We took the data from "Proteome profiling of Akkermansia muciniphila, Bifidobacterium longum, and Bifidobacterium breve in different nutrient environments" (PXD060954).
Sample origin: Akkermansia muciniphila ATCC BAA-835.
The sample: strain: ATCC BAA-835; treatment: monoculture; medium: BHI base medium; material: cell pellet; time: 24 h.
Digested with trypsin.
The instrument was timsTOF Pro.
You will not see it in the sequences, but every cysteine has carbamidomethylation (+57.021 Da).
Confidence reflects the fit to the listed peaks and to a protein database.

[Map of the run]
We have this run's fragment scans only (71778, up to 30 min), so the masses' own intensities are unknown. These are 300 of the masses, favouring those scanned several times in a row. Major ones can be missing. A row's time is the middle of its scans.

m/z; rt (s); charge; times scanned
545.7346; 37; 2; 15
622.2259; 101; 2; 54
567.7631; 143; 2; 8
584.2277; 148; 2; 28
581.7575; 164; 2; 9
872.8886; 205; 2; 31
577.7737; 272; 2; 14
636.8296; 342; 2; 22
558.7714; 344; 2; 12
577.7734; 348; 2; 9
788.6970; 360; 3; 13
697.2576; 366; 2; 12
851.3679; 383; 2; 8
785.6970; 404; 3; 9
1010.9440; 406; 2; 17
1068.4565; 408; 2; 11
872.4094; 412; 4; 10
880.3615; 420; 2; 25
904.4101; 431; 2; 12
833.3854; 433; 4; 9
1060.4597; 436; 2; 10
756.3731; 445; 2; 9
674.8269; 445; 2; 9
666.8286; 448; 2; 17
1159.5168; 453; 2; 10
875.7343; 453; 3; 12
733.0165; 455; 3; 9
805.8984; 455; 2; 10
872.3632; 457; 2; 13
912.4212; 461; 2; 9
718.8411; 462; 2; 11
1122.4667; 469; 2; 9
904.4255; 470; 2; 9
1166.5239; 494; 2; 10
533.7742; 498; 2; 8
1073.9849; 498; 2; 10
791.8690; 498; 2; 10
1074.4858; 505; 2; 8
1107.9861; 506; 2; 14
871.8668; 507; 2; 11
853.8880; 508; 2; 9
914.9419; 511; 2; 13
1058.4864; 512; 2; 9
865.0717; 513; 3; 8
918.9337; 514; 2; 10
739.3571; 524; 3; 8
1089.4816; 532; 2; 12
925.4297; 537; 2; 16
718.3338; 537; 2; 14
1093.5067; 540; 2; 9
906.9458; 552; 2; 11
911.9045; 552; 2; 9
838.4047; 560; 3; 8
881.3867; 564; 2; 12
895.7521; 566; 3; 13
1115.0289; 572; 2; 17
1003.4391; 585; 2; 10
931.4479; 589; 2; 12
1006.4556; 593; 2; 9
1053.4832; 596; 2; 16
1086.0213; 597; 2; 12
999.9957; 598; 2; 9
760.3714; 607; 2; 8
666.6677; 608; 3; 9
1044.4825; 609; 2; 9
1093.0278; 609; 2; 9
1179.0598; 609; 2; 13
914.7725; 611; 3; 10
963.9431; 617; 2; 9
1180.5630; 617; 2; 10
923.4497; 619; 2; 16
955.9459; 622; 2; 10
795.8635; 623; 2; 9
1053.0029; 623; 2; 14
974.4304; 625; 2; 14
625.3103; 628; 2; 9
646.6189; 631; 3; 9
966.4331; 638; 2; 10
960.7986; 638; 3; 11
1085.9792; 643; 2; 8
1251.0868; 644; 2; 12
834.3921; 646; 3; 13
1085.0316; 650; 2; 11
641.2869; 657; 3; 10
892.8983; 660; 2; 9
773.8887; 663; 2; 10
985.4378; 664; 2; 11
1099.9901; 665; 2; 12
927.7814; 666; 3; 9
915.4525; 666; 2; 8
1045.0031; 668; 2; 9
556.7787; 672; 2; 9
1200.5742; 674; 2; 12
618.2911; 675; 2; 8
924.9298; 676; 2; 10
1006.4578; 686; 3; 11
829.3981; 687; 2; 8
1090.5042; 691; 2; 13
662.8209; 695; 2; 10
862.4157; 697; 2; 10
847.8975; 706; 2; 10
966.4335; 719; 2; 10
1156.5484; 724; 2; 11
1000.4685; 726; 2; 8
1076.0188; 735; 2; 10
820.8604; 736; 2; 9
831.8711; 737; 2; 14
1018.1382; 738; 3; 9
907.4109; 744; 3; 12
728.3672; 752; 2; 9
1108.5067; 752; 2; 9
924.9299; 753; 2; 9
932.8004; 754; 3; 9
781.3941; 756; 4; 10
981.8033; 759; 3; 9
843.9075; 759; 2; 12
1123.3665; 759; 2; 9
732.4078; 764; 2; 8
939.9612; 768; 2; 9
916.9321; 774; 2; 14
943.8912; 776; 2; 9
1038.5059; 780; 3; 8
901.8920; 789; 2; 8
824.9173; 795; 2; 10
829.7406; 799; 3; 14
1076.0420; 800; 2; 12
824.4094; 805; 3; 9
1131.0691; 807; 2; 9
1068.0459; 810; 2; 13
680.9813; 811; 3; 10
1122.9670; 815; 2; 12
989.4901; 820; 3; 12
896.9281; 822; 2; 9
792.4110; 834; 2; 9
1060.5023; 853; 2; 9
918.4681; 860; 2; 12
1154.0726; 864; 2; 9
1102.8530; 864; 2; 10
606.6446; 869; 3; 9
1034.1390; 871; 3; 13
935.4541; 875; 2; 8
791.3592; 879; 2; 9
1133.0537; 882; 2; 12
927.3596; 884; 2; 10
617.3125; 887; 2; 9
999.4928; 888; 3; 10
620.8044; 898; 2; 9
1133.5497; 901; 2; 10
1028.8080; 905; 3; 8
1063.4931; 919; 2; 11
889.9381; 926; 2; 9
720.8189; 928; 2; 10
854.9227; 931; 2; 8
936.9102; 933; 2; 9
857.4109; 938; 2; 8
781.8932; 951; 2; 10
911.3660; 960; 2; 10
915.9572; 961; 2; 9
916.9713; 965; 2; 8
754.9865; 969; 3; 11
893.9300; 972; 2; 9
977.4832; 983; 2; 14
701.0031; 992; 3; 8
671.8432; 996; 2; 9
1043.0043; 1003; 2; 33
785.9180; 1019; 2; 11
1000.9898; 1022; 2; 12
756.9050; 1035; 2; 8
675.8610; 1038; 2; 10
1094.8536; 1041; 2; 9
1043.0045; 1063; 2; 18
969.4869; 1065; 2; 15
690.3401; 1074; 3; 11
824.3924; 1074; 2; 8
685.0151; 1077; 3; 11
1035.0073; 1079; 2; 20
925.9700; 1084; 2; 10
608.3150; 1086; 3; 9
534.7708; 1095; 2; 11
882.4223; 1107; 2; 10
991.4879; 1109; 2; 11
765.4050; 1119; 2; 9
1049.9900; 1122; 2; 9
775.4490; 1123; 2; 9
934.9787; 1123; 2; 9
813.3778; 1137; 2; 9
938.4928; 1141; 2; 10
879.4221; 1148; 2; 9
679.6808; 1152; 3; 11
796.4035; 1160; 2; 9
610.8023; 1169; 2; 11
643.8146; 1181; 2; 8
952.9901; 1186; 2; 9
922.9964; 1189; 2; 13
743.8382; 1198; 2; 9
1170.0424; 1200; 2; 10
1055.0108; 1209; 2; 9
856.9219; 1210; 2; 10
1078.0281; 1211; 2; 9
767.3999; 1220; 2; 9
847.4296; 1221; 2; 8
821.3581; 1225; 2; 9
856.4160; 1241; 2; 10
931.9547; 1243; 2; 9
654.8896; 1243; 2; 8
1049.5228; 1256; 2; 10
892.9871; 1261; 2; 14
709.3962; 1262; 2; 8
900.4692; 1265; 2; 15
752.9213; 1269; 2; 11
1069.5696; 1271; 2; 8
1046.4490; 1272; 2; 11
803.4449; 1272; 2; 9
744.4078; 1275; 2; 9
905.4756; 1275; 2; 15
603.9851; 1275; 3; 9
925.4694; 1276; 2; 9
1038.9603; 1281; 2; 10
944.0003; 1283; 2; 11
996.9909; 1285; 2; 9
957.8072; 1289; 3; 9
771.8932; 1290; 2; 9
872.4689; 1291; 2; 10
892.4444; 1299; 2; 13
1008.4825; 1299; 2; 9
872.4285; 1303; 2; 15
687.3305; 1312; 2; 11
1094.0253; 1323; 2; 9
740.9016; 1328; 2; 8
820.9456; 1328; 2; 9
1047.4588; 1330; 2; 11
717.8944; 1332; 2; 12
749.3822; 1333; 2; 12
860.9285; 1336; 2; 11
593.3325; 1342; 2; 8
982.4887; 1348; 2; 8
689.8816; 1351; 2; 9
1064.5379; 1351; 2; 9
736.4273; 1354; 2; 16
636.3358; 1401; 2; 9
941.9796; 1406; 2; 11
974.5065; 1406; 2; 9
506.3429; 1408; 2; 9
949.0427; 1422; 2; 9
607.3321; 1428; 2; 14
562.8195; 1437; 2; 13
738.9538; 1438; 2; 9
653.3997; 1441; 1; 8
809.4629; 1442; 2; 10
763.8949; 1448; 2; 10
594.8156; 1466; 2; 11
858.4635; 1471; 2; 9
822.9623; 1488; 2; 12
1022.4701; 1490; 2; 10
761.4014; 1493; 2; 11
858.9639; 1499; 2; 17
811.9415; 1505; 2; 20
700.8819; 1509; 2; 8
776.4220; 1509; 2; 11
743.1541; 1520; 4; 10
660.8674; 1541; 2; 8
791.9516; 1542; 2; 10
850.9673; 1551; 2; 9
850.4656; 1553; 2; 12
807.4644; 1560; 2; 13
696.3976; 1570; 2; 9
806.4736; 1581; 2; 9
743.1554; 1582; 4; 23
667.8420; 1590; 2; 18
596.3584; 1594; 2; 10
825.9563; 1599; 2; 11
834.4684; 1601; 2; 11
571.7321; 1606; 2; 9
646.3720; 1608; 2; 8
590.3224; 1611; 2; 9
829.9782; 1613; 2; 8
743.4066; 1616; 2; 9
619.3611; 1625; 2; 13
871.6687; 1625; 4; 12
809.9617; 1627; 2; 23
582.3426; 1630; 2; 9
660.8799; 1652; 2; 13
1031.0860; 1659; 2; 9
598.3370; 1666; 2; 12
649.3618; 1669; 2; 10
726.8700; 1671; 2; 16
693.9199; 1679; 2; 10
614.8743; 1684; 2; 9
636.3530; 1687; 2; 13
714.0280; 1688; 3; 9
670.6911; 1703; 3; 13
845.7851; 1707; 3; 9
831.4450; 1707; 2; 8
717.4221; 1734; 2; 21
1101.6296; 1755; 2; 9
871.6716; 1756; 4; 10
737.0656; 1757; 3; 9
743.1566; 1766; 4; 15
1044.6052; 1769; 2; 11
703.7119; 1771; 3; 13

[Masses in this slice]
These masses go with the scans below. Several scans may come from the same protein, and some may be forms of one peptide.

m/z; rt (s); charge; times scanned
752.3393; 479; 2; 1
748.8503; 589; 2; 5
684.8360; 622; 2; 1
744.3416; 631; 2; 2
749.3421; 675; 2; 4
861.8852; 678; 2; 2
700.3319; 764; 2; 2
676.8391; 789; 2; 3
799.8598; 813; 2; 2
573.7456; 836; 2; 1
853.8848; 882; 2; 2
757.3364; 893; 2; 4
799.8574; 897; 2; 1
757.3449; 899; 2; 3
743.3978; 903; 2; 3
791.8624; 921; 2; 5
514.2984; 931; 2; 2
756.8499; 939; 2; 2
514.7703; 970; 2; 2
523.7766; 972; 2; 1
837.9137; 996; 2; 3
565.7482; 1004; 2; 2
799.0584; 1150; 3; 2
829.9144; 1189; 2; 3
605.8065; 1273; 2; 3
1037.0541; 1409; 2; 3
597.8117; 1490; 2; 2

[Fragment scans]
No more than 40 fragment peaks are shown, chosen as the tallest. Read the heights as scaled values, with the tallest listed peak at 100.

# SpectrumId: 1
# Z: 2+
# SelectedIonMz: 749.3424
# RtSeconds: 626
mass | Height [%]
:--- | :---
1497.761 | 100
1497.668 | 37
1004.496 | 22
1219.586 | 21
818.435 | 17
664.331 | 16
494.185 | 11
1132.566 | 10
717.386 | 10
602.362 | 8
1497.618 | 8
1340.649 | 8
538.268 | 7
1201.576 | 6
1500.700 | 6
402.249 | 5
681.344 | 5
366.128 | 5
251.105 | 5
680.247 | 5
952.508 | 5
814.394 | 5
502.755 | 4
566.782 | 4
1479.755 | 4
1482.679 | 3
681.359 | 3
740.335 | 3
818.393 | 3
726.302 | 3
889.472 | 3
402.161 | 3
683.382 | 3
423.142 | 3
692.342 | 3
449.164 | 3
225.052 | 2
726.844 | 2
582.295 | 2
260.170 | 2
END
Peak labels: y3 +VQR (402.249), y5 +TV (602.362), y6 +D (717.386), y7 +T (818.435), y8 +A (889.472), y9 +N[Deamidated] (1004.496), y9^2 (502.755), y10^2 +A (538.268), y11 +G (1132.566), y11^2 (566.782), y12 +S (1219.586), b3 +DYS (366.128), b5 +GA (494.185), b7 +N[Deamidated]A (680.247), y12-18 (1201.576), a2 (251.105), precursor-18^2 (740.335), precursor (1497.668)
Candidates, best first:
1. DYSGAN[Deamidated]ATDTVVQR - 0.99
From: TonB-dependent receptor (Amuc_0336, B2UMW9)

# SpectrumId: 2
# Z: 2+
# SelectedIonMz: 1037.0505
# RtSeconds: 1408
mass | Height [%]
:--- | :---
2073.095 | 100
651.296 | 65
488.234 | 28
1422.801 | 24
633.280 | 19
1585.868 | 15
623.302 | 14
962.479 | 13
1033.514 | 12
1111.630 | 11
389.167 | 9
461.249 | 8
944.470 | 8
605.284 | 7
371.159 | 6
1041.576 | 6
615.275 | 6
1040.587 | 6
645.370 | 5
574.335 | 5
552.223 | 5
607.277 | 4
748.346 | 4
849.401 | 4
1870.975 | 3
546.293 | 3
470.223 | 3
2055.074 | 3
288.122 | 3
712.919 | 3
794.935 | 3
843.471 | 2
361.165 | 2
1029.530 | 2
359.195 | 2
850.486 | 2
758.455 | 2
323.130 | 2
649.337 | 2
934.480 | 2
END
Peak labels: y3 +WQK (461.249), y4 +L (574.335), y5 +A (645.370), y6 +L (758.455), y9 +PNA (1040.587), y10 +A (1111.630), y13 +PTI (1422.801), y14 +Y (1585.868), y17 +GEV (1870.975), b4 (389.167), b5 +V (488.234), b6 +Y (651.296), b7 +P (748.346), b8 +T (849.401), b9 +I (962.479), b10 +A (1033.514), b4-18 (371.159), b5-18 (470.223), b6-18 (633.280), b9-18 (944.470), a6 (623.302), a9 (934.480), precursor (2073.095)
Candidates, best first:
1. TTGEVYPTIAPNALALWQK - 0.99
From: TonB-dependent receptor (Amuc_0336, B2UMW9)

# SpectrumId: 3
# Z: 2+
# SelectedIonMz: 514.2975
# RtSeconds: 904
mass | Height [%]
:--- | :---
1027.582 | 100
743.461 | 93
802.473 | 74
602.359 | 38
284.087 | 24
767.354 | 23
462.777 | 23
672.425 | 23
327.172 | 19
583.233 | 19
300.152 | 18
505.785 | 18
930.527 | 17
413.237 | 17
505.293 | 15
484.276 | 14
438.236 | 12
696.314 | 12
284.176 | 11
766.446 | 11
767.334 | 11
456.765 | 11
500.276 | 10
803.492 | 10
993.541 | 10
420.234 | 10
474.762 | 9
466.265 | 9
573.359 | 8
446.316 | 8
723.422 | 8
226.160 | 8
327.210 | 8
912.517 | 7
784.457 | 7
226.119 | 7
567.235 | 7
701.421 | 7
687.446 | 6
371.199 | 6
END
Peak labels: y5 (602.359), y6 +V (701.421), y7 +T (802.473), y8 +Q (930.527), b2 +PQ (226.119), b3 +T (327.172), y7-18 (784.457), y8-18 (912.517), y8-18^2 (456.765), precursor-18^2 (505.293), precursor-17^2 (505.785), precursor (1027.582)
Candidates, best first:
1. PQTVNVITR - 0.98
From: TonB-dependent receptor (Amuc_0336, B2UMW9)

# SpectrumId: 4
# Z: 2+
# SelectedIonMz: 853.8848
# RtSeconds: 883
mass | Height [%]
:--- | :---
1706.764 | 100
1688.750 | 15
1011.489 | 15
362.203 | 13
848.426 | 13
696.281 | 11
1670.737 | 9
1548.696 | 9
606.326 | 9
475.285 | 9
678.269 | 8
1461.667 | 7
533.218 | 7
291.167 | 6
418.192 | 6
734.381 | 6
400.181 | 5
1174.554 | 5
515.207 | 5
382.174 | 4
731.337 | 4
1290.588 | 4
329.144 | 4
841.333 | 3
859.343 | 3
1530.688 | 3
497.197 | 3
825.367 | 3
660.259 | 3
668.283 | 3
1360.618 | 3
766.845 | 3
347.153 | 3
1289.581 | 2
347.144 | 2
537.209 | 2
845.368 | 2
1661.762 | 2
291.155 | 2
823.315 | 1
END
Peak labels: y3 +SGK (291.167), y4 +A (362.203), y5 +I (475.285), y6 +M (606.326), y7 +Q (734.381), y8 +N (848.426), y9 +Y (1011.489), y10 +Y (1174.554), y11 +D (1289.581), y12 +A (1360.618), y13 +T (1461.667), y13^2 (731.337), y14 +S (1548.696), y15^2 +T (825.367), b4 (347.153), b5 +A (418.192), b6 +D (533.218), b7 +Y (696.281), b8 +Y (859.343), y14-18 (1530.688), b4-18 (329.144), b5-18 (400.181), b6-18 (515.207), b7-18 (678.269), b8-18 (841.333), a7 (668.283), precursor-17^2 (845.368), precursor (1706.764), int YNQM (537.209)
Candidates, best first:
1. GTSTADYYNQMIASGK - 0.99
From: TonB-dependent receptor (Amuc_0336, B2UMW9)

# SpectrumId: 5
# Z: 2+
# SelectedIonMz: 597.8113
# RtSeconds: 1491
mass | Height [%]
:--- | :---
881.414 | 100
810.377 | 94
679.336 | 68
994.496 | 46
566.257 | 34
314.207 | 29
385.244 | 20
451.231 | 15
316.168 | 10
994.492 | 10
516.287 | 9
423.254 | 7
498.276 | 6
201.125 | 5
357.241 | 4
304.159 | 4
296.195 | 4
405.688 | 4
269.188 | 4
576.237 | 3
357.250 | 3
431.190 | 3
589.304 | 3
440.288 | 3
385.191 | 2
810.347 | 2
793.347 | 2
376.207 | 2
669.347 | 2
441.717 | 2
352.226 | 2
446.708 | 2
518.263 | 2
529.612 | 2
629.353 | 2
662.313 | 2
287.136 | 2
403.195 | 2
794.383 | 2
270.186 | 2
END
Peak labels: y2 +ER (304.159), y3 +F (451.231), y4 +D (566.257), y5 +L (679.336), y6 +M (810.377), y6^2 (405.688), y7 +A (881.414), y8 +L (994.496), b2 +SL (201.125), b3 +L (314.207), b4 +A (385.244), b5 +M (516.287), y2-17 (287.136), y5-17 (662.313), y6-17 (793.347), b3-18 (296.195), b5-18 (498.276), a4 (357.250), precursor-17^2 (589.304), int LAM (316.168)
Candidates, best first:
1. SLLAMLDFER - 0.99
From: TonB-dependent receptor (Amuc_0336, B2UMW9)

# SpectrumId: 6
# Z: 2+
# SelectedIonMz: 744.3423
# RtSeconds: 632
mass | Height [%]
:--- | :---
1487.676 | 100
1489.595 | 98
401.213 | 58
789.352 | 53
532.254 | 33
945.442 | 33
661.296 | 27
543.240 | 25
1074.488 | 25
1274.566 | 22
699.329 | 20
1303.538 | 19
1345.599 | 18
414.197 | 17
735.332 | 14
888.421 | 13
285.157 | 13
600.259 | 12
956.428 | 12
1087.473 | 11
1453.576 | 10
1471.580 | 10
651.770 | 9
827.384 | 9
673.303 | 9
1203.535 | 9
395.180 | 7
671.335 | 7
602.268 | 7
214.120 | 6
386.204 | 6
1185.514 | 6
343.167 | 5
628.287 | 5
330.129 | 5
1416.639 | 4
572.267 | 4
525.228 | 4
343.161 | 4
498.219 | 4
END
Peak labels: y3 +PER (401.213), y4 +M (532.254), y5 +E (661.296), y6 +Q (789.352), y7 +V (888.421), y8 +G (945.442), y9 +E (1074.488), y10 +E (1203.535), y10^2 (602.268), y11 +A (1274.566), y12 +A (1345.599), y12^2 (673.303), y13 +A (1416.639), b3 +AAA (214.120), b4 +A (285.157), b5 +E (414.197), b6 +E (543.240), b7 +G (600.259), b8 +V (699.329), b9 +Q (827.384), b10 +E (956.428), b11 +M (1087.473), y10-18 (1185.514), b6-18 (525.228), a5 (386.204), a7 (572.267), a8 (671.335), precursor-18^2 (735.332), precursor (1487.676), int AEE (330.129), int AAAE (343.161)
Candidates, best first:
1. AAAAEEGVQEMPER - 0.99
From: TonB-dependent receptor (Amuc_0336, B2UMW9)

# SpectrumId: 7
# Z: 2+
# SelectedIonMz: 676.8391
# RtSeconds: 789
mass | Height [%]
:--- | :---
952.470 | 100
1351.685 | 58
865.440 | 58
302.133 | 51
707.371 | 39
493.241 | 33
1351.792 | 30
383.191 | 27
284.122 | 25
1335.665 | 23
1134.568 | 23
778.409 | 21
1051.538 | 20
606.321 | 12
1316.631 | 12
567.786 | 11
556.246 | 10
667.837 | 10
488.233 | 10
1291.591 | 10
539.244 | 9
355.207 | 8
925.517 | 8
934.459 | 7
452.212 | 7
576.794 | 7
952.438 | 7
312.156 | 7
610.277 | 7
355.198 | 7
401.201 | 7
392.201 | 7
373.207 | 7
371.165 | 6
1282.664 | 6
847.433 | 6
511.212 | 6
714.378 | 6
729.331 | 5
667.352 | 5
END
Peak labels: y4 (493.241), y5 +L (606.321), y6 +T (707.371), y7 +A (778.409), y8 +S (865.440), y9 +S (952.470), y10 +V (1051.538), y11^2 +T (576.794), b3 +AET (302.133), b4 +V (401.201), b5 +S (488.233), y8-18 (847.433), y9-18 (934.459), y11-18 (1134.568), y11-18^2 (567.786), b3-18 (284.122), b4-18 (383.191), b8-18 (729.331), a4 (373.207), precursor-18^2 (667.837)
Candidates, best first:
1. AETVSSATLTNMK - 0.99
From: TonB-dependent receptor (Amuc_0336, B2UMW9)

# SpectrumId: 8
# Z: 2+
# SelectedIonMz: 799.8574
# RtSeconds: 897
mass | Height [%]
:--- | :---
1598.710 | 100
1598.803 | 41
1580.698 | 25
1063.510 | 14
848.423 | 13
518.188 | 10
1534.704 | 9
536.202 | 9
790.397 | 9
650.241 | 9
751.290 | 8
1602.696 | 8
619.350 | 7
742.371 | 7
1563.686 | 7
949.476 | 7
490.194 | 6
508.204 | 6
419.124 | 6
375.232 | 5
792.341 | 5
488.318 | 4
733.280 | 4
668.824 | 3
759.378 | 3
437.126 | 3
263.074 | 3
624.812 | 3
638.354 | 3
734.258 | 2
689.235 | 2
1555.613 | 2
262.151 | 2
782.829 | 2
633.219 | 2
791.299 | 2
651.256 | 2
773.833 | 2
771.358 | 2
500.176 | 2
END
Peak labels: y2 +SR (262.151), y3 +L (375.232), y4 +L (488.318), y5 +M (619.350), y8 +GGD (848.423), y9 +T (949.476), y10 +N (1063.510), y13^2 +SSV (668.824), b2 +M[Oxidation]D (263.074), b4 +SS (437.126), b5 +V (536.202), b6 +N (650.241), b7 +T (751.290), b4-18 (419.124), b5-18 (518.188), b6-17 (633.219), b7-18 (733.280), b7-17 (734.258), b8-17 (791.299), a5 (508.204), precursor (1598.710)
Candidates, best first:
1. M[Oxidation]DSSVNTGGDMLLSR - 0.99
From: TonB-dependent receptor (Amuc_0336, B2UMW9)

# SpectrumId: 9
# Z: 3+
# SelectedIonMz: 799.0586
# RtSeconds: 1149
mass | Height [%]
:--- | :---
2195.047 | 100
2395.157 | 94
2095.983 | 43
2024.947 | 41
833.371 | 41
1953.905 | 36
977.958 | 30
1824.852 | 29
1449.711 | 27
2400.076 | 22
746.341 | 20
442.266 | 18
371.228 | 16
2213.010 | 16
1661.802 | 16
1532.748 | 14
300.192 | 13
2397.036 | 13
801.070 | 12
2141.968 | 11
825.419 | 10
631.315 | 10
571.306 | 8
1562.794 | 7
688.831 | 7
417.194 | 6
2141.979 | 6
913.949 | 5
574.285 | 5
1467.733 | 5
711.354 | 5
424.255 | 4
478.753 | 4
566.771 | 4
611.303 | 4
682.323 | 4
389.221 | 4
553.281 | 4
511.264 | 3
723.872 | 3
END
Peak labels: y7 (631.315), y8 +N[Deamidated] (746.341), y9 +S (833.371), y9^2 (417.194), y11^2 +WL (566.771), y13^2 +PF (688.831), y14 +R (1532.748), y15 +E (1661.802), y16 +Y (1824.852), y17 +E (1953.905), y18 +A (2024.947), y19 +A (2095.983), y20 +V (2195.047), b3 +TVV (300.192), b4 +A (371.228), b5 +A (442.266), b6 +E (571.306), b12 (1449.711), b13 +L (1562.794), b14^2 +S (825.419), b5-18 (424.255), precursor (2395.157)
Candidates, best first:
1. TVVAAEYERPFWLSN[Deamidated]GANGGQK - 0.98
From: TonB-dependent receptor (Amuc_0336, B2UMW9)

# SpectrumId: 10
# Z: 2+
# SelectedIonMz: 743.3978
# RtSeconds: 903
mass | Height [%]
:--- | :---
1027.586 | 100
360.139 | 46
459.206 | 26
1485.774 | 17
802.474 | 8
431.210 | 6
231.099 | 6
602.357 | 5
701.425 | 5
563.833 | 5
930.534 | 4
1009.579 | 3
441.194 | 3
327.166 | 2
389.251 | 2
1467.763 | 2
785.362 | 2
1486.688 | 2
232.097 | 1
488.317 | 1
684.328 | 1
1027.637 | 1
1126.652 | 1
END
Against scan 3, this peptide measures about 458.20 Da heavier. Recurring here: that scan's y5, y6, y7 and y8. Moved by the same mass: that scan's b2 to 684.328 (b6 here), b3 to 785.362 (b7 here).
Peak labels: y3 +ITR (389.251), y4 +V (488.317), y5 +N (602.357), y6 +V (701.425), y7 +T (802.474), y8 +Q (930.534), y9 +P (1027.586), y10 +V (1126.652), y10^2 (563.833), b2 +TE (231.099), b3 +E (360.139), b4 +V (459.206), b6 +PQ (684.328), b7 +T (785.362), y9-18 (1009.579), b4-18 (441.194), a4 (431.210), int PQT (327.166)
Candidates, best first:
1. TEEVPQTVNVITR - 0.99
From: TonB-dependent receptor (Amuc_0336, B2UMW9)

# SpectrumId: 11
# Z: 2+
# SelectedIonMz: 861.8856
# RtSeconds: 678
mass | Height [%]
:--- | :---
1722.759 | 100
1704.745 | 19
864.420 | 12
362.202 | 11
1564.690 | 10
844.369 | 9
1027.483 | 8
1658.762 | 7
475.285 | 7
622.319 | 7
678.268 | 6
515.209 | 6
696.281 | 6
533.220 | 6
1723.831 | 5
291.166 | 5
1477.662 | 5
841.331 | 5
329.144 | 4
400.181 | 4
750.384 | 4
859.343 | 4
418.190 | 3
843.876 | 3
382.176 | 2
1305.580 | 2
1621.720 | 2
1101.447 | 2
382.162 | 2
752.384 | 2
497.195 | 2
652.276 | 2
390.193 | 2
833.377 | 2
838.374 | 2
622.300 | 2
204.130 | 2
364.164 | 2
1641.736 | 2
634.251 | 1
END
Against scan 4, this peptide measures about 16.00 Da heavier. The peaks in common include that scan's b5, b6, b7, b8, y3, y4 and y5. Shifted by that mass: that scan's y6 to 622.319, y7 to 750.384, y8 to 864.420, y9 to 1027.483, y11 to 1305.580.
Peak labels: y3 +SGK (291.166), y4 +A (362.202), y5 +I (475.285), y6 +M[Oxidation] (622.319), y7 +Q (750.384), y8 +N (864.420), y9 +Y (1027.483), y11 +DY (1305.580), y13 +TA (1477.662), y14 +S (1564.690), y15^2 +T (833.377), b5 (418.190), b6 +D (533.220), b7 +Y (696.281), b8 +Y (859.343), b10 +NQ (1101.447), b4-18 (329.144), b5-18 (400.181), b6-18 (515.209), b7-18 (678.268), b8-18 (841.331), precursor (1722.759)
Candidates, best first:
1. GTSTADYYNQM[Oxidation]IASGK - 0.99
From: TonB-dependent receptor (Amuc_0336, B2UMW9)

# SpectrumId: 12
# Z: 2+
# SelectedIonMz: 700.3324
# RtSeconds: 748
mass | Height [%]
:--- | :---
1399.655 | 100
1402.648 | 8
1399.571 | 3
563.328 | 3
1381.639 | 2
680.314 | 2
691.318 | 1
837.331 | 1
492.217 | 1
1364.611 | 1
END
Peak labels: y5 (563.328), b4 (492.217), b7 +ETD (837.331), precursor-18^2 (691.318), precursor (1399.655)
Candidates, best first:
1. YRGDETDGFALR - 0.60
2. another sequence or form - 0.40
From: TonB-dependent receptor (Amuc_0336, B2UMW9) (or a close relative), if the peptide is right

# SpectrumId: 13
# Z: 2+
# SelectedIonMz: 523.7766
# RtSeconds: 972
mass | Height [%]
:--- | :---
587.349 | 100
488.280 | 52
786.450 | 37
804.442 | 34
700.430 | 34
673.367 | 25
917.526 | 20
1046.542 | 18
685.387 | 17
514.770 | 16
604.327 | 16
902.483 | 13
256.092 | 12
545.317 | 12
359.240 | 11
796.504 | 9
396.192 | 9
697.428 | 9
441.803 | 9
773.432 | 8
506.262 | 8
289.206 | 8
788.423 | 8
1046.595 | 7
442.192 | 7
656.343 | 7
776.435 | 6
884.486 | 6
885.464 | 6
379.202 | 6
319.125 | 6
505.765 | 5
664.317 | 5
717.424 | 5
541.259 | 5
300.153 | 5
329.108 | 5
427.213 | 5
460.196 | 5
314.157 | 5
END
Peak labels: y3 +ALR (359.240), y4 +E (488.280), y5 +V (587.349), y6 +L (700.430), y8 +DS (902.483), b5 (460.196), y8-18 (884.486), y8-17 (885.464), b4-18 (329.108), b5-18 (442.192), b6-18 (541.259), precursor-18^2 (514.770), precursor (1046.542), int VEA (300.153)
Candidates, best first:
1. GSDSLVEALR - 0.99
From: TonB-dependent receptor (Amuc_0336, B2UMW9)

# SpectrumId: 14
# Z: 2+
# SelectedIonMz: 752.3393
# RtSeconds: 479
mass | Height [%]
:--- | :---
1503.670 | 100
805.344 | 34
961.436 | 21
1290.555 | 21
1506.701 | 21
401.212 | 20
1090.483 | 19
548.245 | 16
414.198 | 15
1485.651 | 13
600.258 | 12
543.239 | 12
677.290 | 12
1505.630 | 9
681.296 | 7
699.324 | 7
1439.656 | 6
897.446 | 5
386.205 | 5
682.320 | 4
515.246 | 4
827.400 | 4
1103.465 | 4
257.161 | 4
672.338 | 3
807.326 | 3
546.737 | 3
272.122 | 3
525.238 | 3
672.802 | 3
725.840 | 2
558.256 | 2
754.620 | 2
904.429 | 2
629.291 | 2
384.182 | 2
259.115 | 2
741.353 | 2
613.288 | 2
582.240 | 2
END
Against scan 6, the neutral mass is about 15.99 Da heavier. Shared peaks include scan 6's b5, b6, b7, b8, b9 and y3. Shifted by that mass: that scan's b11 to 1103.465, y4 to 548.245, y5 to 677.290, y6 to 805.344, y7 to 904.429.
Peak labels: y3 +PER (401.212), y4 +M[Oxidation] (548.245), y5 +E (677.290), y6 +Q (805.344), y7 +V (904.429), y8 +G (961.436), y9 +E (1090.483), y11 +AE (1290.555), y12^2 +A (681.296), b5 (414.198), b6 +E (543.239), b7 +G (600.258), b8 +V (699.324), b9 +Q (827.400), b11 +EM[Oxidation] (1103.465), y3-17 (384.182), y5-64 (613.288), y6-64 (741.353), y12-17^2 (672.802), b6-18 (525.238), b7-18 (582.240), a6 (515.246), precursor (1503.670), int AAE (272.122)
Candidates, best first:
1. AAAAEEGVQEM[Oxidation]PER - 0.99
From: TonB-dependent receptor (Amuc_0336, B2UMW9)

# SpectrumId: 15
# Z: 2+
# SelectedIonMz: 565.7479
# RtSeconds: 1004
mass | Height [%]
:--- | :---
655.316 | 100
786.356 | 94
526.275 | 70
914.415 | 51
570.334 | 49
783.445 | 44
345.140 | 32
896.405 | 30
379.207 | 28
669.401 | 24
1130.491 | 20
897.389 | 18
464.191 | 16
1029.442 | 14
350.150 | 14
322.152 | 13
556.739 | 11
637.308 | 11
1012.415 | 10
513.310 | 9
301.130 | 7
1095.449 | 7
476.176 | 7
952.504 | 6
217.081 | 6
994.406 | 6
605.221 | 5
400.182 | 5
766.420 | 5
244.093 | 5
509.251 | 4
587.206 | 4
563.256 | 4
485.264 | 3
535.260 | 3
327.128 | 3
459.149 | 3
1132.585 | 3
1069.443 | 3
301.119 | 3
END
Peak labels: y3 +GFR (379.207), y4 +F (526.275), y5 +E (655.316), y6 +M (786.356), y7 +Q (914.415), y8 +D (1029.442), b2 +TD (217.081), b3 +Q (345.140), b4 +M (476.176), b5 +E (605.221), y4-17 (509.251), y5-18 (637.308), y7-18 (896.405), y7-17 (897.389), y8-17 (1012.415), b3-18 (327.128), b4-17 (459.149), b5-18 (587.206), precursor-18^2 (556.739), precursor (1130.491), int DQ (244.093)
Candidates, best first:
1. TDQMEFGFR - 0.99
From: TonB-dependent receptor (Amuc_0336, B2UMW9)

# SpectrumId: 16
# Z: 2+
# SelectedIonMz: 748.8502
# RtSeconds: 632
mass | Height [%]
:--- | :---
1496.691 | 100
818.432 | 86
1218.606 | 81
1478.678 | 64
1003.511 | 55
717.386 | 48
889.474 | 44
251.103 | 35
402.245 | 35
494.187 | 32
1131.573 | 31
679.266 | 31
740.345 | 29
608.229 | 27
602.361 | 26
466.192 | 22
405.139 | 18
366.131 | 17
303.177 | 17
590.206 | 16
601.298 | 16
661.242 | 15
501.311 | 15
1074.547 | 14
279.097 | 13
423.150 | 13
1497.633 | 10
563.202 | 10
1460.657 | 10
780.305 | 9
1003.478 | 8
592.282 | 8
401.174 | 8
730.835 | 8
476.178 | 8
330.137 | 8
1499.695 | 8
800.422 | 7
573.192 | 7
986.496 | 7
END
Compared with scan 1, the neutral mass is about 0.98 Da lighter. Shared peaks include that scan's b3, b5, y3, y5, y6, y7 and y8. Shifted by that mass: scan 1's b7 to 679.266, y9 to 1003.511, y11 to 1131.573, y12 to 1218.606.
Peak labels: y2 +QR (303.177), y3 +V (402.245), y4 +V (501.311), y5 +T (602.361), y6 +D (717.386), y7 +T (818.432), y8 +A (889.474), y9 +N (1003.511), y10 +A (1074.547), y11 +G (1131.573), y12 +S (1218.606), b2 +DY (279.097), b3 +S (366.131), b4 +G (423.150), b5 +A (494.187), b6 +N (608.229), b7 +A (679.266), b8 +T (780.305), y7-18 (800.422), y9-17 (986.496), y12-17^2 (601.298), b4-18 (405.139), b5-18 (476.178), a2 (251.103), a5 (466.192), precursor-17^2 (740.345), precursor (1496.691), int SGAN (330.137)
Candidates, best first:
1. DYSGANATDTVVQR - 0.99
From: TonB-dependent receptor (Amuc_0336, B2UMW9)

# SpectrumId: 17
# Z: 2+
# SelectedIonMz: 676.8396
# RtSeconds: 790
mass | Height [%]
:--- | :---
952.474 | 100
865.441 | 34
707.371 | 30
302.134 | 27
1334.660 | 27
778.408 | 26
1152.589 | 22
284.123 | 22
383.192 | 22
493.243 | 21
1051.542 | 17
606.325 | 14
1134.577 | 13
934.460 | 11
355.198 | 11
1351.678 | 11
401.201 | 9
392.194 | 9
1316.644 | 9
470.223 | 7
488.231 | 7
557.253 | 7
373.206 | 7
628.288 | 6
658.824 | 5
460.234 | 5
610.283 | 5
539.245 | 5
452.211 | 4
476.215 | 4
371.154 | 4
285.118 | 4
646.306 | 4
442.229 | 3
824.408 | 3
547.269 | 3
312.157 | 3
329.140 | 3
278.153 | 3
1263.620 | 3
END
Same precursor as scan 7 and at about the same time. The peaks in common include scan 7's b5, y4, y5, y6, y7, y8, y9 and y10.
Peak labels: y2 +MK (278.153), y3 +N (392.194), y4 +T (493.243), y5 +L (606.325), y6 +T (707.371), y7 +A (778.408), y8 +S (865.441), y9 +S (952.474), y10 +V (1051.542), y11 +T (1152.589), b3 +AET (302.134), b4 +V (401.201), b5 +S (488.231), b7 +SA (646.306), y4-17 (476.215), y9-18 (934.460), y11-18 (1134.577), y12-18 (1263.620), b3-18 (284.123), b4-18 (383.192), b5-18 (470.223), b6-18 (557.253), b7-18 (628.288), a4 (373.206)
Candidates, best first:
1. AETVSSATLTNMK - 0.99
From: TonB-dependent receptor (Amuc_0336, B2UMW9)

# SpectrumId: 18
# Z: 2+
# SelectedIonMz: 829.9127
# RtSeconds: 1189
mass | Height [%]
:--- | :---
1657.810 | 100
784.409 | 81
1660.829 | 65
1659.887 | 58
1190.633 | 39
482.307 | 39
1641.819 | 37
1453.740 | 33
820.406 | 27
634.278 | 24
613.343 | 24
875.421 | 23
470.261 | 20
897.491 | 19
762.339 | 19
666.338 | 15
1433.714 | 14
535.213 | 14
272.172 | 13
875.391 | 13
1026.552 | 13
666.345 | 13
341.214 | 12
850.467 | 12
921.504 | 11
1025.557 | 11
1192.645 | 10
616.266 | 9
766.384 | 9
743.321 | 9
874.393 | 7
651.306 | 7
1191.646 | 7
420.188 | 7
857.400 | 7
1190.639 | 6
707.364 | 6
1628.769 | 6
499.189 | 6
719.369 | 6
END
Peak labels: y2 +PR (272.172), y4 +PL (482.307), y5 +M (613.343), y7 +GN (784.409), y8 +I (897.491), y9 +Q (1025.557), b5 (420.188), b6 +D (535.213), b7 +V (634.278), b8 +Q (762.339), b9 +I (875.421), y14-17^2 (719.369), b7-18 (616.266), b9-18 (857.400), int VQI (341.214), y9 13C (1026.552)
Candidates, best first:
1. GFAGSDVQIGNMPLPR - 0.90
From: TonB-dependent receptor (Amuc_0336, B2UMW9)

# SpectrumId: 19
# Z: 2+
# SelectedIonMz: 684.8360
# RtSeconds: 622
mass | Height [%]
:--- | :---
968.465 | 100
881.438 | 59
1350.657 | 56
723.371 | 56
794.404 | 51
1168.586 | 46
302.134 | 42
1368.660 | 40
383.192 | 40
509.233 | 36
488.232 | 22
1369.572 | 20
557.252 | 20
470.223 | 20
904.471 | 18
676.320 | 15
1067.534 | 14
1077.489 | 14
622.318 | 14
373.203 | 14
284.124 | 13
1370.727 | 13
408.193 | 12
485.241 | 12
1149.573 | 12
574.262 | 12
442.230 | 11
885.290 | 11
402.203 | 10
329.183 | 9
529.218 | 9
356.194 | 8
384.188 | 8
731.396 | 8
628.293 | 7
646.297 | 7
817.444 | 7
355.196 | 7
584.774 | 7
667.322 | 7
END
Compared with scan 17, the neutral mass is about 15.99 Da heavier. Recurring here: that scan's b3, b5 and b7. Moved by the same mass: scan 17's y3 to 408.193, y4 to 509.233, y5 to 622.318, y6 to 723.371, y7 to 794.404.
Peak labels: y3 +NM[Oxidation]K (408.193), y4 +T (509.233), y5 +L (622.318), y6 +T (723.371), y7 +A (794.404), y8 +S (881.438), y9 +S (968.465), y10 +V (1067.534), y11 +T (1168.586), b3 +AET (302.134), b5 +VS (488.232), b7 +SA (646.297), y9-64 (904.471), b3-18 (284.124), b4-18 (383.192), b5-18 (470.223), b6-18 (557.252), b7-18 (628.293), precursor-17^2 (676.320), precursor (1368.660), int SATL (373.203)
Candidates, best first:
1. AETVSSATLTNM[Oxidation]K - 0.99
From: TonB-dependent receptor (Amuc_0336, B2UMW9)

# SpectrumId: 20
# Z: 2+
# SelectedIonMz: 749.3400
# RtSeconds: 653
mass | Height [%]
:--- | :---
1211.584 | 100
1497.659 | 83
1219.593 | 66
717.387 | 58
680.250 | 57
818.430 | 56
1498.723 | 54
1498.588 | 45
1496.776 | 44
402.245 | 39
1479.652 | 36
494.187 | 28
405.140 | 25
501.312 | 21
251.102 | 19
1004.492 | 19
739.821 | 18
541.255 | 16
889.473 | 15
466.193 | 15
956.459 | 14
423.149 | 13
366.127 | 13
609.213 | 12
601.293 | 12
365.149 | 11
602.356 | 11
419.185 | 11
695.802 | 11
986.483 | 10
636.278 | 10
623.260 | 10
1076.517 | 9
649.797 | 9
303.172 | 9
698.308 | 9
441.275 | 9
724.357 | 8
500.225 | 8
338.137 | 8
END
Same precursor as scan 1 and at about the same time. Shared peaks include scan 1's b7, y3, y5, y6, y7, y8, y9 and y12.
Peak labels: y2 +QR (303.172), y3 +V (402.245), y4 +V (501.312), y5 +T (602.356), y6 +D (717.387), y7 +T (818.430), y8 +A (889.473), y9 +N[Deamidated] (1004.492), y12 +SGA (1219.593), b3 +DYS (366.127), b4 +G (423.149), b5 +A (494.187), b6 +N[Deamidated] (609.213), b7 +A (680.250), y9-18 (986.483), y12-18^2 (601.293), b4-18 (405.140), a2 (251.102), a3 (338.137), a5 (466.193)
Candidates, best first:
1. DYSGAN[Deamidated]ATDTVVQR - 0.99
From: TonB-dependent receptor (Amuc_0336, B2UMW9)

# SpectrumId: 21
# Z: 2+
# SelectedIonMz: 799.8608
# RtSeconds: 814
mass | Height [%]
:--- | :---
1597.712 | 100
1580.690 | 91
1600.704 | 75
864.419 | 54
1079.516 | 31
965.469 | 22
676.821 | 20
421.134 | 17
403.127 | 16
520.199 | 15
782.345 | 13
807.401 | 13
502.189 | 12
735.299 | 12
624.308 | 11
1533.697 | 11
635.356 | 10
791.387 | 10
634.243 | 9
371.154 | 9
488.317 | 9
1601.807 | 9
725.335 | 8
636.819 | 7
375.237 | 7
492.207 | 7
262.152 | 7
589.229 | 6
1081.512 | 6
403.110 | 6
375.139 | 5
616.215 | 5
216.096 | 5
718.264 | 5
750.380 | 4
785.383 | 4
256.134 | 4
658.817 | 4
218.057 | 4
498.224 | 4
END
Same precursor as scan 8. A modification may sit on another residue here, which would move the fragments between the two sites. Shared peaks include scan 8's y2, y3 and y4.
Peak labels: y2 +SR (262.152), y3 +L (375.237), y4 +L (488.317), y5 +M[Oxidation] (635.356), y6 +D (750.380), y7 +G (807.401), y8 +G (864.419), y9 +T (965.469), y10 +N (1079.516), y13^2 +SSV (676.821), b4 (421.134), b5 +V (520.199), b6 +N (634.243), b7 +T (735.299), y12-18^2 (624.308), y14-18^2 (725.335), b4-18 (403.127), b5-18 (502.189), b7-17 (718.264), int NT (216.096)
Candidates, best first:
1. MDSSVNTGGDM[Oxidation]LLSR - 0.99
From: TonB-dependent receptor (Amuc_0336, B2UMW9)

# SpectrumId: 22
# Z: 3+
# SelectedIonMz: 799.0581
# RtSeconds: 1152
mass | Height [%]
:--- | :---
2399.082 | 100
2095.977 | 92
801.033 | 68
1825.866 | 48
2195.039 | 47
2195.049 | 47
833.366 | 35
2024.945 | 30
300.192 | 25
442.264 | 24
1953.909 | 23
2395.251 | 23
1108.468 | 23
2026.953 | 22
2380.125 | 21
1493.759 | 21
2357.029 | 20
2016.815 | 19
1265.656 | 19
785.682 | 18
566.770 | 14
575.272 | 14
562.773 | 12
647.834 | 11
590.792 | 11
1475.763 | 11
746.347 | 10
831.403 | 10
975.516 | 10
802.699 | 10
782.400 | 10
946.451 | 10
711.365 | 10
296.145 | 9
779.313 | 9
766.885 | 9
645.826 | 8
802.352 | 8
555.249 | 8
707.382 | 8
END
The same precursor as scan 9 and at about the same time. A modification may sit on another residue here, which would move the fragments between the two sites. Recurring here: scan 9's b5, y8, y9, y11^2, y17, y18, y19 and y20.
Peak labels: y6 (575.272), y8 +NG (746.347), y9 +S (833.366), y10 +L (946.451), y11^2 +W (566.770), y14^2 +RPF (766.885), y15^2 +E (831.403), y17 +EY (1953.909), y18 +A (2024.945), y19 +A (2095.977), y20 +V (2195.049), b3 +TVV (300.192), b5 +AA (442.264)
Candidates, best first:
1. TVVAAEYERPFWLSNGAN[Deamidated]GGQK - 0.70
2. TVVAAEYERPFWLSN[Deamidated]GANGGQK - 0.15
From: TonB-dependent receptor (Amuc_0336, B2UMW9)

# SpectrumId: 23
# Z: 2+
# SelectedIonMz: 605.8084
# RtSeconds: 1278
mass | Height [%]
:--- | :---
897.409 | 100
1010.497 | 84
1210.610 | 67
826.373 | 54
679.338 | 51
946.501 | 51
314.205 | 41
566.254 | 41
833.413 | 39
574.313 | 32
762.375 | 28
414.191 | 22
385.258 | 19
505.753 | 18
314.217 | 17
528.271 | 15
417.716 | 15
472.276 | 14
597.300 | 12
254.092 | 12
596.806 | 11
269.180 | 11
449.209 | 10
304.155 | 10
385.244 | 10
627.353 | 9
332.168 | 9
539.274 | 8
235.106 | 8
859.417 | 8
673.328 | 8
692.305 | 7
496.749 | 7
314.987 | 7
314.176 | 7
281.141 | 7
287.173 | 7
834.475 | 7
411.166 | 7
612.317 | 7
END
Against scan 5, the neutral mass is about 15.99 Da heavier. Shared peaks include scan 5's b3, b4, y4 and y5. Moved by the same mass: scan 5's y6 to 826.373, y7 to 897.409, y8 to 1010.497.
Peak labels: y4 (566.254), y5 +L (679.338), y6 +M[Oxidation] (826.373), y7 +A (897.409), y7^2 (449.209), y8 +L (1010.497), y8^2 (505.753), b3 +SLL (314.205), b4 +A (385.244), y6-64 (762.375), y7-64 (833.413), y8-64 (946.501), y8-18^2 (496.749), b6-18 (627.353), precursor-18^2 (596.806), precursor-17^2 (597.300), precursor (1210.610)
Candidates, best first:
1. SLLAM[Oxidation]LDFER - 0.99
From: TonB-dependent receptor (Amuc_0336, B2UMW9)

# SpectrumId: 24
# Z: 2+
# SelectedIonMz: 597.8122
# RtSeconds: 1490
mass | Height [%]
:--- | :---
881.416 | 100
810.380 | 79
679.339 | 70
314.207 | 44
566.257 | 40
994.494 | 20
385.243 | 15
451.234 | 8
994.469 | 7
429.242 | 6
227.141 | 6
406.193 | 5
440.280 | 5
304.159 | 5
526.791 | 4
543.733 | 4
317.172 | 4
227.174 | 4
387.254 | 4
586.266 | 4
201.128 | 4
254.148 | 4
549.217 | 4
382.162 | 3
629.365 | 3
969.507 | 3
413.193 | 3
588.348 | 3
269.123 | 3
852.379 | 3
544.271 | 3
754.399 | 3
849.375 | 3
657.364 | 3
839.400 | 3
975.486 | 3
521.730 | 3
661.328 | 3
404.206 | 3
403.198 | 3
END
Same precursor as scan 5 and at about the same time. Shared peaks include that scan's b4, y2, y3, y4, y5, y6, y7 and y8.
Peak labels: y2 +ER (304.159), y3 +F (451.234), y4 +D (566.257), y5 +L (679.339), y6 +M (810.380), y7 +A (881.416), y8 +L (994.494), b3 +SLL (314.207), b4 +A (385.243), b6 +ML (629.365), y5-18 (661.328), int LL (227.174)
Candidates, best first:
1. SLLAMLDFER - 0.99
From: TonB-dependent receptor (Amuc_0336, B2UMW9)

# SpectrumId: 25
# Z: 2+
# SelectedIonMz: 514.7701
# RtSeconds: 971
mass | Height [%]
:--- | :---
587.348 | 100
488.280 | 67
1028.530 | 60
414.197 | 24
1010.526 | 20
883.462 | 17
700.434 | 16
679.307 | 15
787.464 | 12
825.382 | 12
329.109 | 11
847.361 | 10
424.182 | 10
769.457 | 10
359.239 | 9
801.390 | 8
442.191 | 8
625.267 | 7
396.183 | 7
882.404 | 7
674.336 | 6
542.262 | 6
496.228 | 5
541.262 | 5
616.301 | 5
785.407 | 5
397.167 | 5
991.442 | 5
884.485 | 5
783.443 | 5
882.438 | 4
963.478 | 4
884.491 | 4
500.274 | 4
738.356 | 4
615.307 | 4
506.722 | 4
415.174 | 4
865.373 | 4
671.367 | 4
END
Against scan 13, the neutral mass is about 18.01 Da lighter. Recurring here: scan 13's y3, y4, y5 and y6. Shifted by that mass: that scan's b5 to 442.191, y8 to 884.485.
Peak labels: y3 +ALR (359.239), y4 +E (488.280), y5 +V (587.348), y6 +L (700.434), y7 +S (787.464), y8 +D[Dehydrated] (884.485), b4 (329.109), b5 +L (442.191), b6 +V (541.262), y7-18 (769.457), b5-18 (424.182), a5 (414.197), precursor (1028.530)
Candidates, best first:
1. GSD[Dehydrated]SLVEALR - 0.55
2. GS[Dehydrated]DSLVEALR - 0.25
3. GSDS[Dehydrated]LVEALR - 0.05
From: TonB-dependent receptor (Amuc_0336, B2UMW9)

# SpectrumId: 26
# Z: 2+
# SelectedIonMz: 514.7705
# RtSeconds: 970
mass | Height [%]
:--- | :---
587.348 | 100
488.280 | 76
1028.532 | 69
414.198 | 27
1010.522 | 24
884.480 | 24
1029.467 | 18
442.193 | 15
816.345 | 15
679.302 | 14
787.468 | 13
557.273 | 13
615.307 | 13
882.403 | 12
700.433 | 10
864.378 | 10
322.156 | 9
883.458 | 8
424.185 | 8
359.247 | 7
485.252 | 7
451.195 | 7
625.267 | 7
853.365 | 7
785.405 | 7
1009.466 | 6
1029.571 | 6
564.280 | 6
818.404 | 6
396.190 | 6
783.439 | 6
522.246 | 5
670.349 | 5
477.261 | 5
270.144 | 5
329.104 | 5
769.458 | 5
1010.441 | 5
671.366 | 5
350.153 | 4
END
Compared with scan 13, this peptide measures about 18.01 Da lighter. The peaks in common include scan 13's y4, y5 and y6. Shifted by that mass: that scan's b5 to 442.193, y8 to 884.480.
Peak labels: y4 (488.280), y5 +V (587.348), y6 +L (700.433), y7 +S (787.468), y8 +D[Dehydrated] (884.480), b4 (329.104), b5 +L (442.193), y7-18 (769.458), y9-18^2 (477.261), b5-18 (424.185), a5 (414.198), precursor (1028.532)
Candidates, best first:
1. GSD[Dehydrated]SLVEALR - 0.65
2. GSDS[Dehydrated]LVEALR - 0.15
3. GS[Dehydrated]DSLVEALR - 0.10
From: TonB-dependent receptor (Amuc_0336, B2UMW9)

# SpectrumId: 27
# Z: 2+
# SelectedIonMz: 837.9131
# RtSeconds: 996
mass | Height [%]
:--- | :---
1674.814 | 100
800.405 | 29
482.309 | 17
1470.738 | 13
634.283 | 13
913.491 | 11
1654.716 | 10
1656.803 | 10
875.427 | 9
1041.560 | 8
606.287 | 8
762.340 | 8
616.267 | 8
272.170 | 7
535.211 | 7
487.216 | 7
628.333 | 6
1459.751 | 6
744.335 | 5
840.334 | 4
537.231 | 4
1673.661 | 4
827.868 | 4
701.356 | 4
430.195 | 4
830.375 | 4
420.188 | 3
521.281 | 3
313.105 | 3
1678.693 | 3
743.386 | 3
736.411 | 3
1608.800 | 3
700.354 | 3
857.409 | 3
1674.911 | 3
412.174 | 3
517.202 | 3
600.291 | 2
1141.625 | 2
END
Compared with scan 18, this peptide measures about 16.00 Da heavier. The peaks in common include scan 18's b5, b6, b7, b8, b9, y2 and y4. Moved by the same mass: scan 18's y7 to 800.405, y8 to 913.491, y9 to 1041.560.
Peak labels: y2 +PR (272.170), y4 +PL (482.309), y6 +NM[Oxidation] (743.386), y7 +G (800.405), y8 +I (913.491), y9 +Q (1041.560), y9^2 (521.281), y11^2 +DV (628.333), y13^2 +GS (700.354), y14 +A (1470.738), b5 (420.188), b6 +D (535.211), b7 +V (634.283), b8 +Q (762.340), b9 +I (875.427), y7-64 (736.411), b6-18 (517.202), b7-18 (616.267), b8-18 (744.335), b9-18 (857.409), a7 (606.287), int SDVQ (430.195)
Candidates, best first:
1. GFAGSDVQIGNM[Oxidation]PLPR - 0.99
From: TonB-dependent receptor (Amuc_0336, B2UMW9)

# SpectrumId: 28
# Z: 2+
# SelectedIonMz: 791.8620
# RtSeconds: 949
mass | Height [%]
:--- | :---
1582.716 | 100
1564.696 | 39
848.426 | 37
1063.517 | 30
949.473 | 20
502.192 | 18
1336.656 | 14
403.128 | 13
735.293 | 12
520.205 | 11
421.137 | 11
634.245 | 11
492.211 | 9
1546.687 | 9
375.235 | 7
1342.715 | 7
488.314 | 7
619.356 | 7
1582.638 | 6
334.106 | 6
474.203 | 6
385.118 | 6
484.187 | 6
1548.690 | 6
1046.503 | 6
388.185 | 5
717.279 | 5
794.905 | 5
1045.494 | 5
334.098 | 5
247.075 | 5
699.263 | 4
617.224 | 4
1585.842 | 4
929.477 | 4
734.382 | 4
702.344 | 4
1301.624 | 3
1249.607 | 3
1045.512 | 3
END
Against scan 8, the neutral mass is about 15.99 Da lighter. Shared peaks include scan 8's y3, y4, y5, y8, y9 and y10. Shifted by that mass: that scan's b4 to 421.137, b5 to 520.205, b6 to 634.245, b7 to 735.293.
Peak labels: y3 +LSR (375.235), y4 +L (488.314), y5 +M (619.356), y6 +D (734.382), y8 +GG (848.426), y9 +T (949.473), y10 +N (1063.517), y12 +SV (1249.607), y13 +S (1336.656), b2 +MD (247.075), b3 +S (334.106), b4 +S (421.137), b5 +V (520.205), b6 +N (634.245), b7 +T (735.293), y10-18 (1045.512), y10-17 (1046.503), b4-18 (403.128), b5-18 (502.192), b6-17 (617.224), b7-18 (717.279), a5 (492.211), precursor (1582.716)
Candidates, best first:
1. MDSSVNTGGDMLLSR - 0.99
From: TonB-dependent receptor (Amuc_0336, B2UMW9)

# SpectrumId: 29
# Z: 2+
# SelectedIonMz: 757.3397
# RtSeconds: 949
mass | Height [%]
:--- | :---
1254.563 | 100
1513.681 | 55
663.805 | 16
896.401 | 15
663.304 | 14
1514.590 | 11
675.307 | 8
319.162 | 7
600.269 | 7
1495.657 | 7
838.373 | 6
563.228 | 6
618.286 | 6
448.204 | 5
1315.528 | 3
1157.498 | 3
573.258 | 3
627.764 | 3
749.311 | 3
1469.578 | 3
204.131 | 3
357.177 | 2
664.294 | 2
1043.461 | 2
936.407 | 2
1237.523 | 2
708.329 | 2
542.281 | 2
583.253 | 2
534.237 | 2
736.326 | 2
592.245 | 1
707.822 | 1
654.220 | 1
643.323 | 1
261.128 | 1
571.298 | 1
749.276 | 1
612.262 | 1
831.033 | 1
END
Peak labels: y2 +GK (204.131), y3 +N[Deamidated] (319.162), y4 +E (448.204), y5 +D (563.228), y8 +GYL (896.401), y9 +F (1043.461), y10 +N (1157.498), y11 +P (1254.563), y12^2 +A (663.304), b4 (357.177), b6 +NF (618.286), b7 +G (675.307), b8 +Y (838.373), y11-17 (1237.523), b6-18 (600.269), precursor (1513.681), y12^2 13C (663.805)
Candidates, best first:
1. TSAPNFGYLDEN[Deamidated]GK - 0.98
From: TonB-dependent receptor (Amuc_0336, B2UMW9)

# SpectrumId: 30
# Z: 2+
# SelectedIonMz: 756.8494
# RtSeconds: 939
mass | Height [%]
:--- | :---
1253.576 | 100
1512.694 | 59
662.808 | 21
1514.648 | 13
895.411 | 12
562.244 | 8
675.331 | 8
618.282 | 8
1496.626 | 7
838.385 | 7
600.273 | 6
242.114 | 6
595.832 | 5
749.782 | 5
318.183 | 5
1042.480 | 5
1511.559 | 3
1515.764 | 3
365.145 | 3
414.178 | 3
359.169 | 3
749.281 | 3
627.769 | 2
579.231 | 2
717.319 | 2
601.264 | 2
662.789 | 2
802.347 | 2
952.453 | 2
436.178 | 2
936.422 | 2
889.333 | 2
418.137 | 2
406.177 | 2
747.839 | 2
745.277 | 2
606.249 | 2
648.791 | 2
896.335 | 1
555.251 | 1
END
Relative to scan 29, this peptide measures about 0.98 Da lighter. Shared peaks include scan 29's b6 and b8. Moved by the same mass, divided by the ion's charge: that scan's y5 to 562.244, y8 to 895.411, y9 to 1042.480, y11 to 1253.576, y12^2 to 662.808.
Peak labels: y5 (562.244), y6 +L (675.331), y8 +GY (895.411), y9 +F (1042.480), y11 +PN (1253.576), y12^2 +A (662.808), b6 (618.282), b8 +GY (838.385), b3-18 (242.114), b6-18 (600.273), b6-17 (601.264), precursor-18^2 (747.839), precursor (1512.694), int PNF (359.169)
Candidates, best first:
1. TSAPNFGYLDENGK - 0.99
From: TonB-dependent receptor (Amuc_0336, B2UMW9)

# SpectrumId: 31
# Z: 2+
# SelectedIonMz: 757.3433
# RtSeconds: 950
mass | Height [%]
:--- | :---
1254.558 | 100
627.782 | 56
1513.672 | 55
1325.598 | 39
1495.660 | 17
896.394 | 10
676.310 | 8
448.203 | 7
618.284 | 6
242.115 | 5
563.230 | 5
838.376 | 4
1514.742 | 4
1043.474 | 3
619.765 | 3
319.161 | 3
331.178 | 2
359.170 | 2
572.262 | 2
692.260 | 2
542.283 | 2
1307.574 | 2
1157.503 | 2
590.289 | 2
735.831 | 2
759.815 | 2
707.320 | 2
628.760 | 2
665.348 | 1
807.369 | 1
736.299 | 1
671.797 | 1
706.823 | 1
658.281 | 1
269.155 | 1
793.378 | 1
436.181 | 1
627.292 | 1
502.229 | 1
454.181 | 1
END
The same precursor as scan 29 and at about the same time. Recurring here: scan 29's b8, y3, y4, y5, y8, y9, y10 and y11.
Peak labels: y3 +N[Deamidated]GK (319.161), y4 +E (448.203), y5 +D (563.230), y6 +L (676.310), y8 +GY (896.394), y9 +F (1043.474), y10 +N (1157.503), y11 +P (1254.558), y11^2 (627.782), y12 +A (1325.598), y13^2 +S (706.823), b6 (618.284), b8 +GY (838.376), y12-18 (1307.574), b3-18 (242.115), b7-17 (658.281), a6 (590.289), precursor (1513.672), int PNF (359.170), y13^2 13C (707.320)
Candidates, best first:
1. TSAPNFGYLDEN[Deamidated]GK - 0.95
From: TonB-dependent receptor (Amuc_0336, B2UMW9)

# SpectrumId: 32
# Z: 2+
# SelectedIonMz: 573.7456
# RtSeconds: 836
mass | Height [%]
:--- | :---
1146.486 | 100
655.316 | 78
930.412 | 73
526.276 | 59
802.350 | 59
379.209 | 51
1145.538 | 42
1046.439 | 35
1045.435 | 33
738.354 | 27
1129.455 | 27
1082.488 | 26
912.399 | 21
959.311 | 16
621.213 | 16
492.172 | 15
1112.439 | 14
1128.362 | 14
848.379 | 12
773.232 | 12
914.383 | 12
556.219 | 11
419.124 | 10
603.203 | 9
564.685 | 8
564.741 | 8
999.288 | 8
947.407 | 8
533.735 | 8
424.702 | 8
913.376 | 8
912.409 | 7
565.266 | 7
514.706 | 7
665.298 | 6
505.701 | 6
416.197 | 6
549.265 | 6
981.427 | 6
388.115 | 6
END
Against scan 15, the neutral mass is about 16.00 Da heavier. Recurring here: that scan's y3, y4 and y5. Shifted by that mass: scan 15's b4 to 492.172, b5 to 621.213, y6 to 802.350, y7 to 930.412, y8 to 1045.435.
Peak labels: y3 +GFR (379.209), y4 +F (526.276), y5 +E (655.316), y6 +M[Oxidation] (802.350), y7 +Q (930.412), y8 +D (1045.435), b4 (492.172), b5 +E (621.213), y6-64 (738.354), y7-18 (912.399), y7-17 (913.376), y8-17^2 (514.706), b5-18 (603.203), precursor-18^2 (564.741), precursor (1146.486), y8 13C (1046.439)
Candidates, best first:
1. TDQM[Oxidation]EFGFR - 0.99
From: TonB-dependent receptor (Amuc_0336, B2UMW9)

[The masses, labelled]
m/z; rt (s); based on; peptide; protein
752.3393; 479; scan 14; AAAAEEGVQEM[Oxidation]PER; TonB-dependent receptor (B2UMW9)
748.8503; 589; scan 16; DYSGANATDTVVQR; TonB-dependent receptor (B2UMW9)
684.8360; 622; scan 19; AETVSSATLTNM[Oxidation]K; TonB-dependent receptor (B2UMW9)
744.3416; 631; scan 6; AAAAEEGVQEMPER; TonB-dependent receptor (B2UMW9)
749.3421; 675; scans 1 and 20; DYSGAN[Deamidated]ATDTVVQR; TonB-dependent receptor (B2UMW9)
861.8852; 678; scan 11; GTSTADYYNQM[Oxidation]IASGK; TonB-dependent receptor (B2UMW9)
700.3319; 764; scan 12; YRGDETDGFALR (uncertain); TonB-dependent receptor (B2UMW9) (or a close relative), if the peptide is right
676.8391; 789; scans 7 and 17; AETVSSATLTNMK; TonB-dependent receptor (B2UMW9)
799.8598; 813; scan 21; MDSSVNTGGDM[Oxidation]LLSR; TonB-dependent receptor (B2UMW9)
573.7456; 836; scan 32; TDQM[Oxidation]EFGFR; TonB-dependent receptor (B2UMW9)
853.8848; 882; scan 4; GTSTADYYNQMIASGK; TonB-dependent receptor (B2UMW9)
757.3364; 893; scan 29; TSAPNFGYLDEN[Deamidated]GK; TonB-dependent receptor (B2UMW9)
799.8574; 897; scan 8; M[Oxidation]DSSVNTGGDMLLSR; TonB-dependent receptor (B2UMW9)
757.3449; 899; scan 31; TSAPNFGYLDEN[Deamidated]GK; TonB-dependent receptor (B2UMW9)
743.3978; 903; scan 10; TEEVPQTVNVITR; TonB-dependent receptor (B2UMW9)
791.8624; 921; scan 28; MDSSVNTGGDMLLSR; TonB-dependent receptor (B2UMW9)
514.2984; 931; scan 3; PQTVNVITR; TonB-dependent receptor (B2UMW9)
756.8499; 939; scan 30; TSAPNFGYLDENGK; TonB-dependent receptor (B2UMW9)
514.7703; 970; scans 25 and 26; GSD[Dehydrated]SLVEALR (site uncertain); TonB-dependent receptor (B2UMW9)
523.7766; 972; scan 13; GSDSLVEALR; TonB-dependent receptor (B2UMW9)
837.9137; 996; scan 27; GFAGSDVQIGNM[Oxidation]PLPR; TonB-dependent receptor (B2UMW9)
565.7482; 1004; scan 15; TDQMEFGFR; TonB-dependent receptor (B2UMW9)
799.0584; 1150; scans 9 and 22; TVVAAEYERPFWLSN[Deamidated]GANGGQK; TonB-dependent receptor (B2UMW9)
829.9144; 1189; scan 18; GFAGSDVQIGNMPLPR; TonB-dependent receptor (B2UMW9)
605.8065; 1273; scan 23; SLLAM[Oxidation]LDFER; TonB-dependent receptor (B2UMW9)
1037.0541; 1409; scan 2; TTGEVYPTIAPNALALWQK; TonB-dependent receptor (B2UMW9)
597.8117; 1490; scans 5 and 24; SLLAMLDFER; TonB-dependent receptor (B2UMW9)

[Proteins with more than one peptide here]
- Scans 1, 2, 3, 4, 5, 6, 7, 8, 9, 10, 11, 13, 14, 15, 16, 17, 18, 19, 20, 21, 22, 23, 24, 25, 26, 27, 28, 29, 30, 31 and 32: 14 peptides of TonB-dependent receptor (Amuc_0336, B2UMW9). These scans cover residues 40-53, 64-89, 96-120, 129-144, 234-255, 315-324, 357-372, 450-463, 522-535, 543-551 and 621-639 of its 740 residues. Scan 12 may belong here too.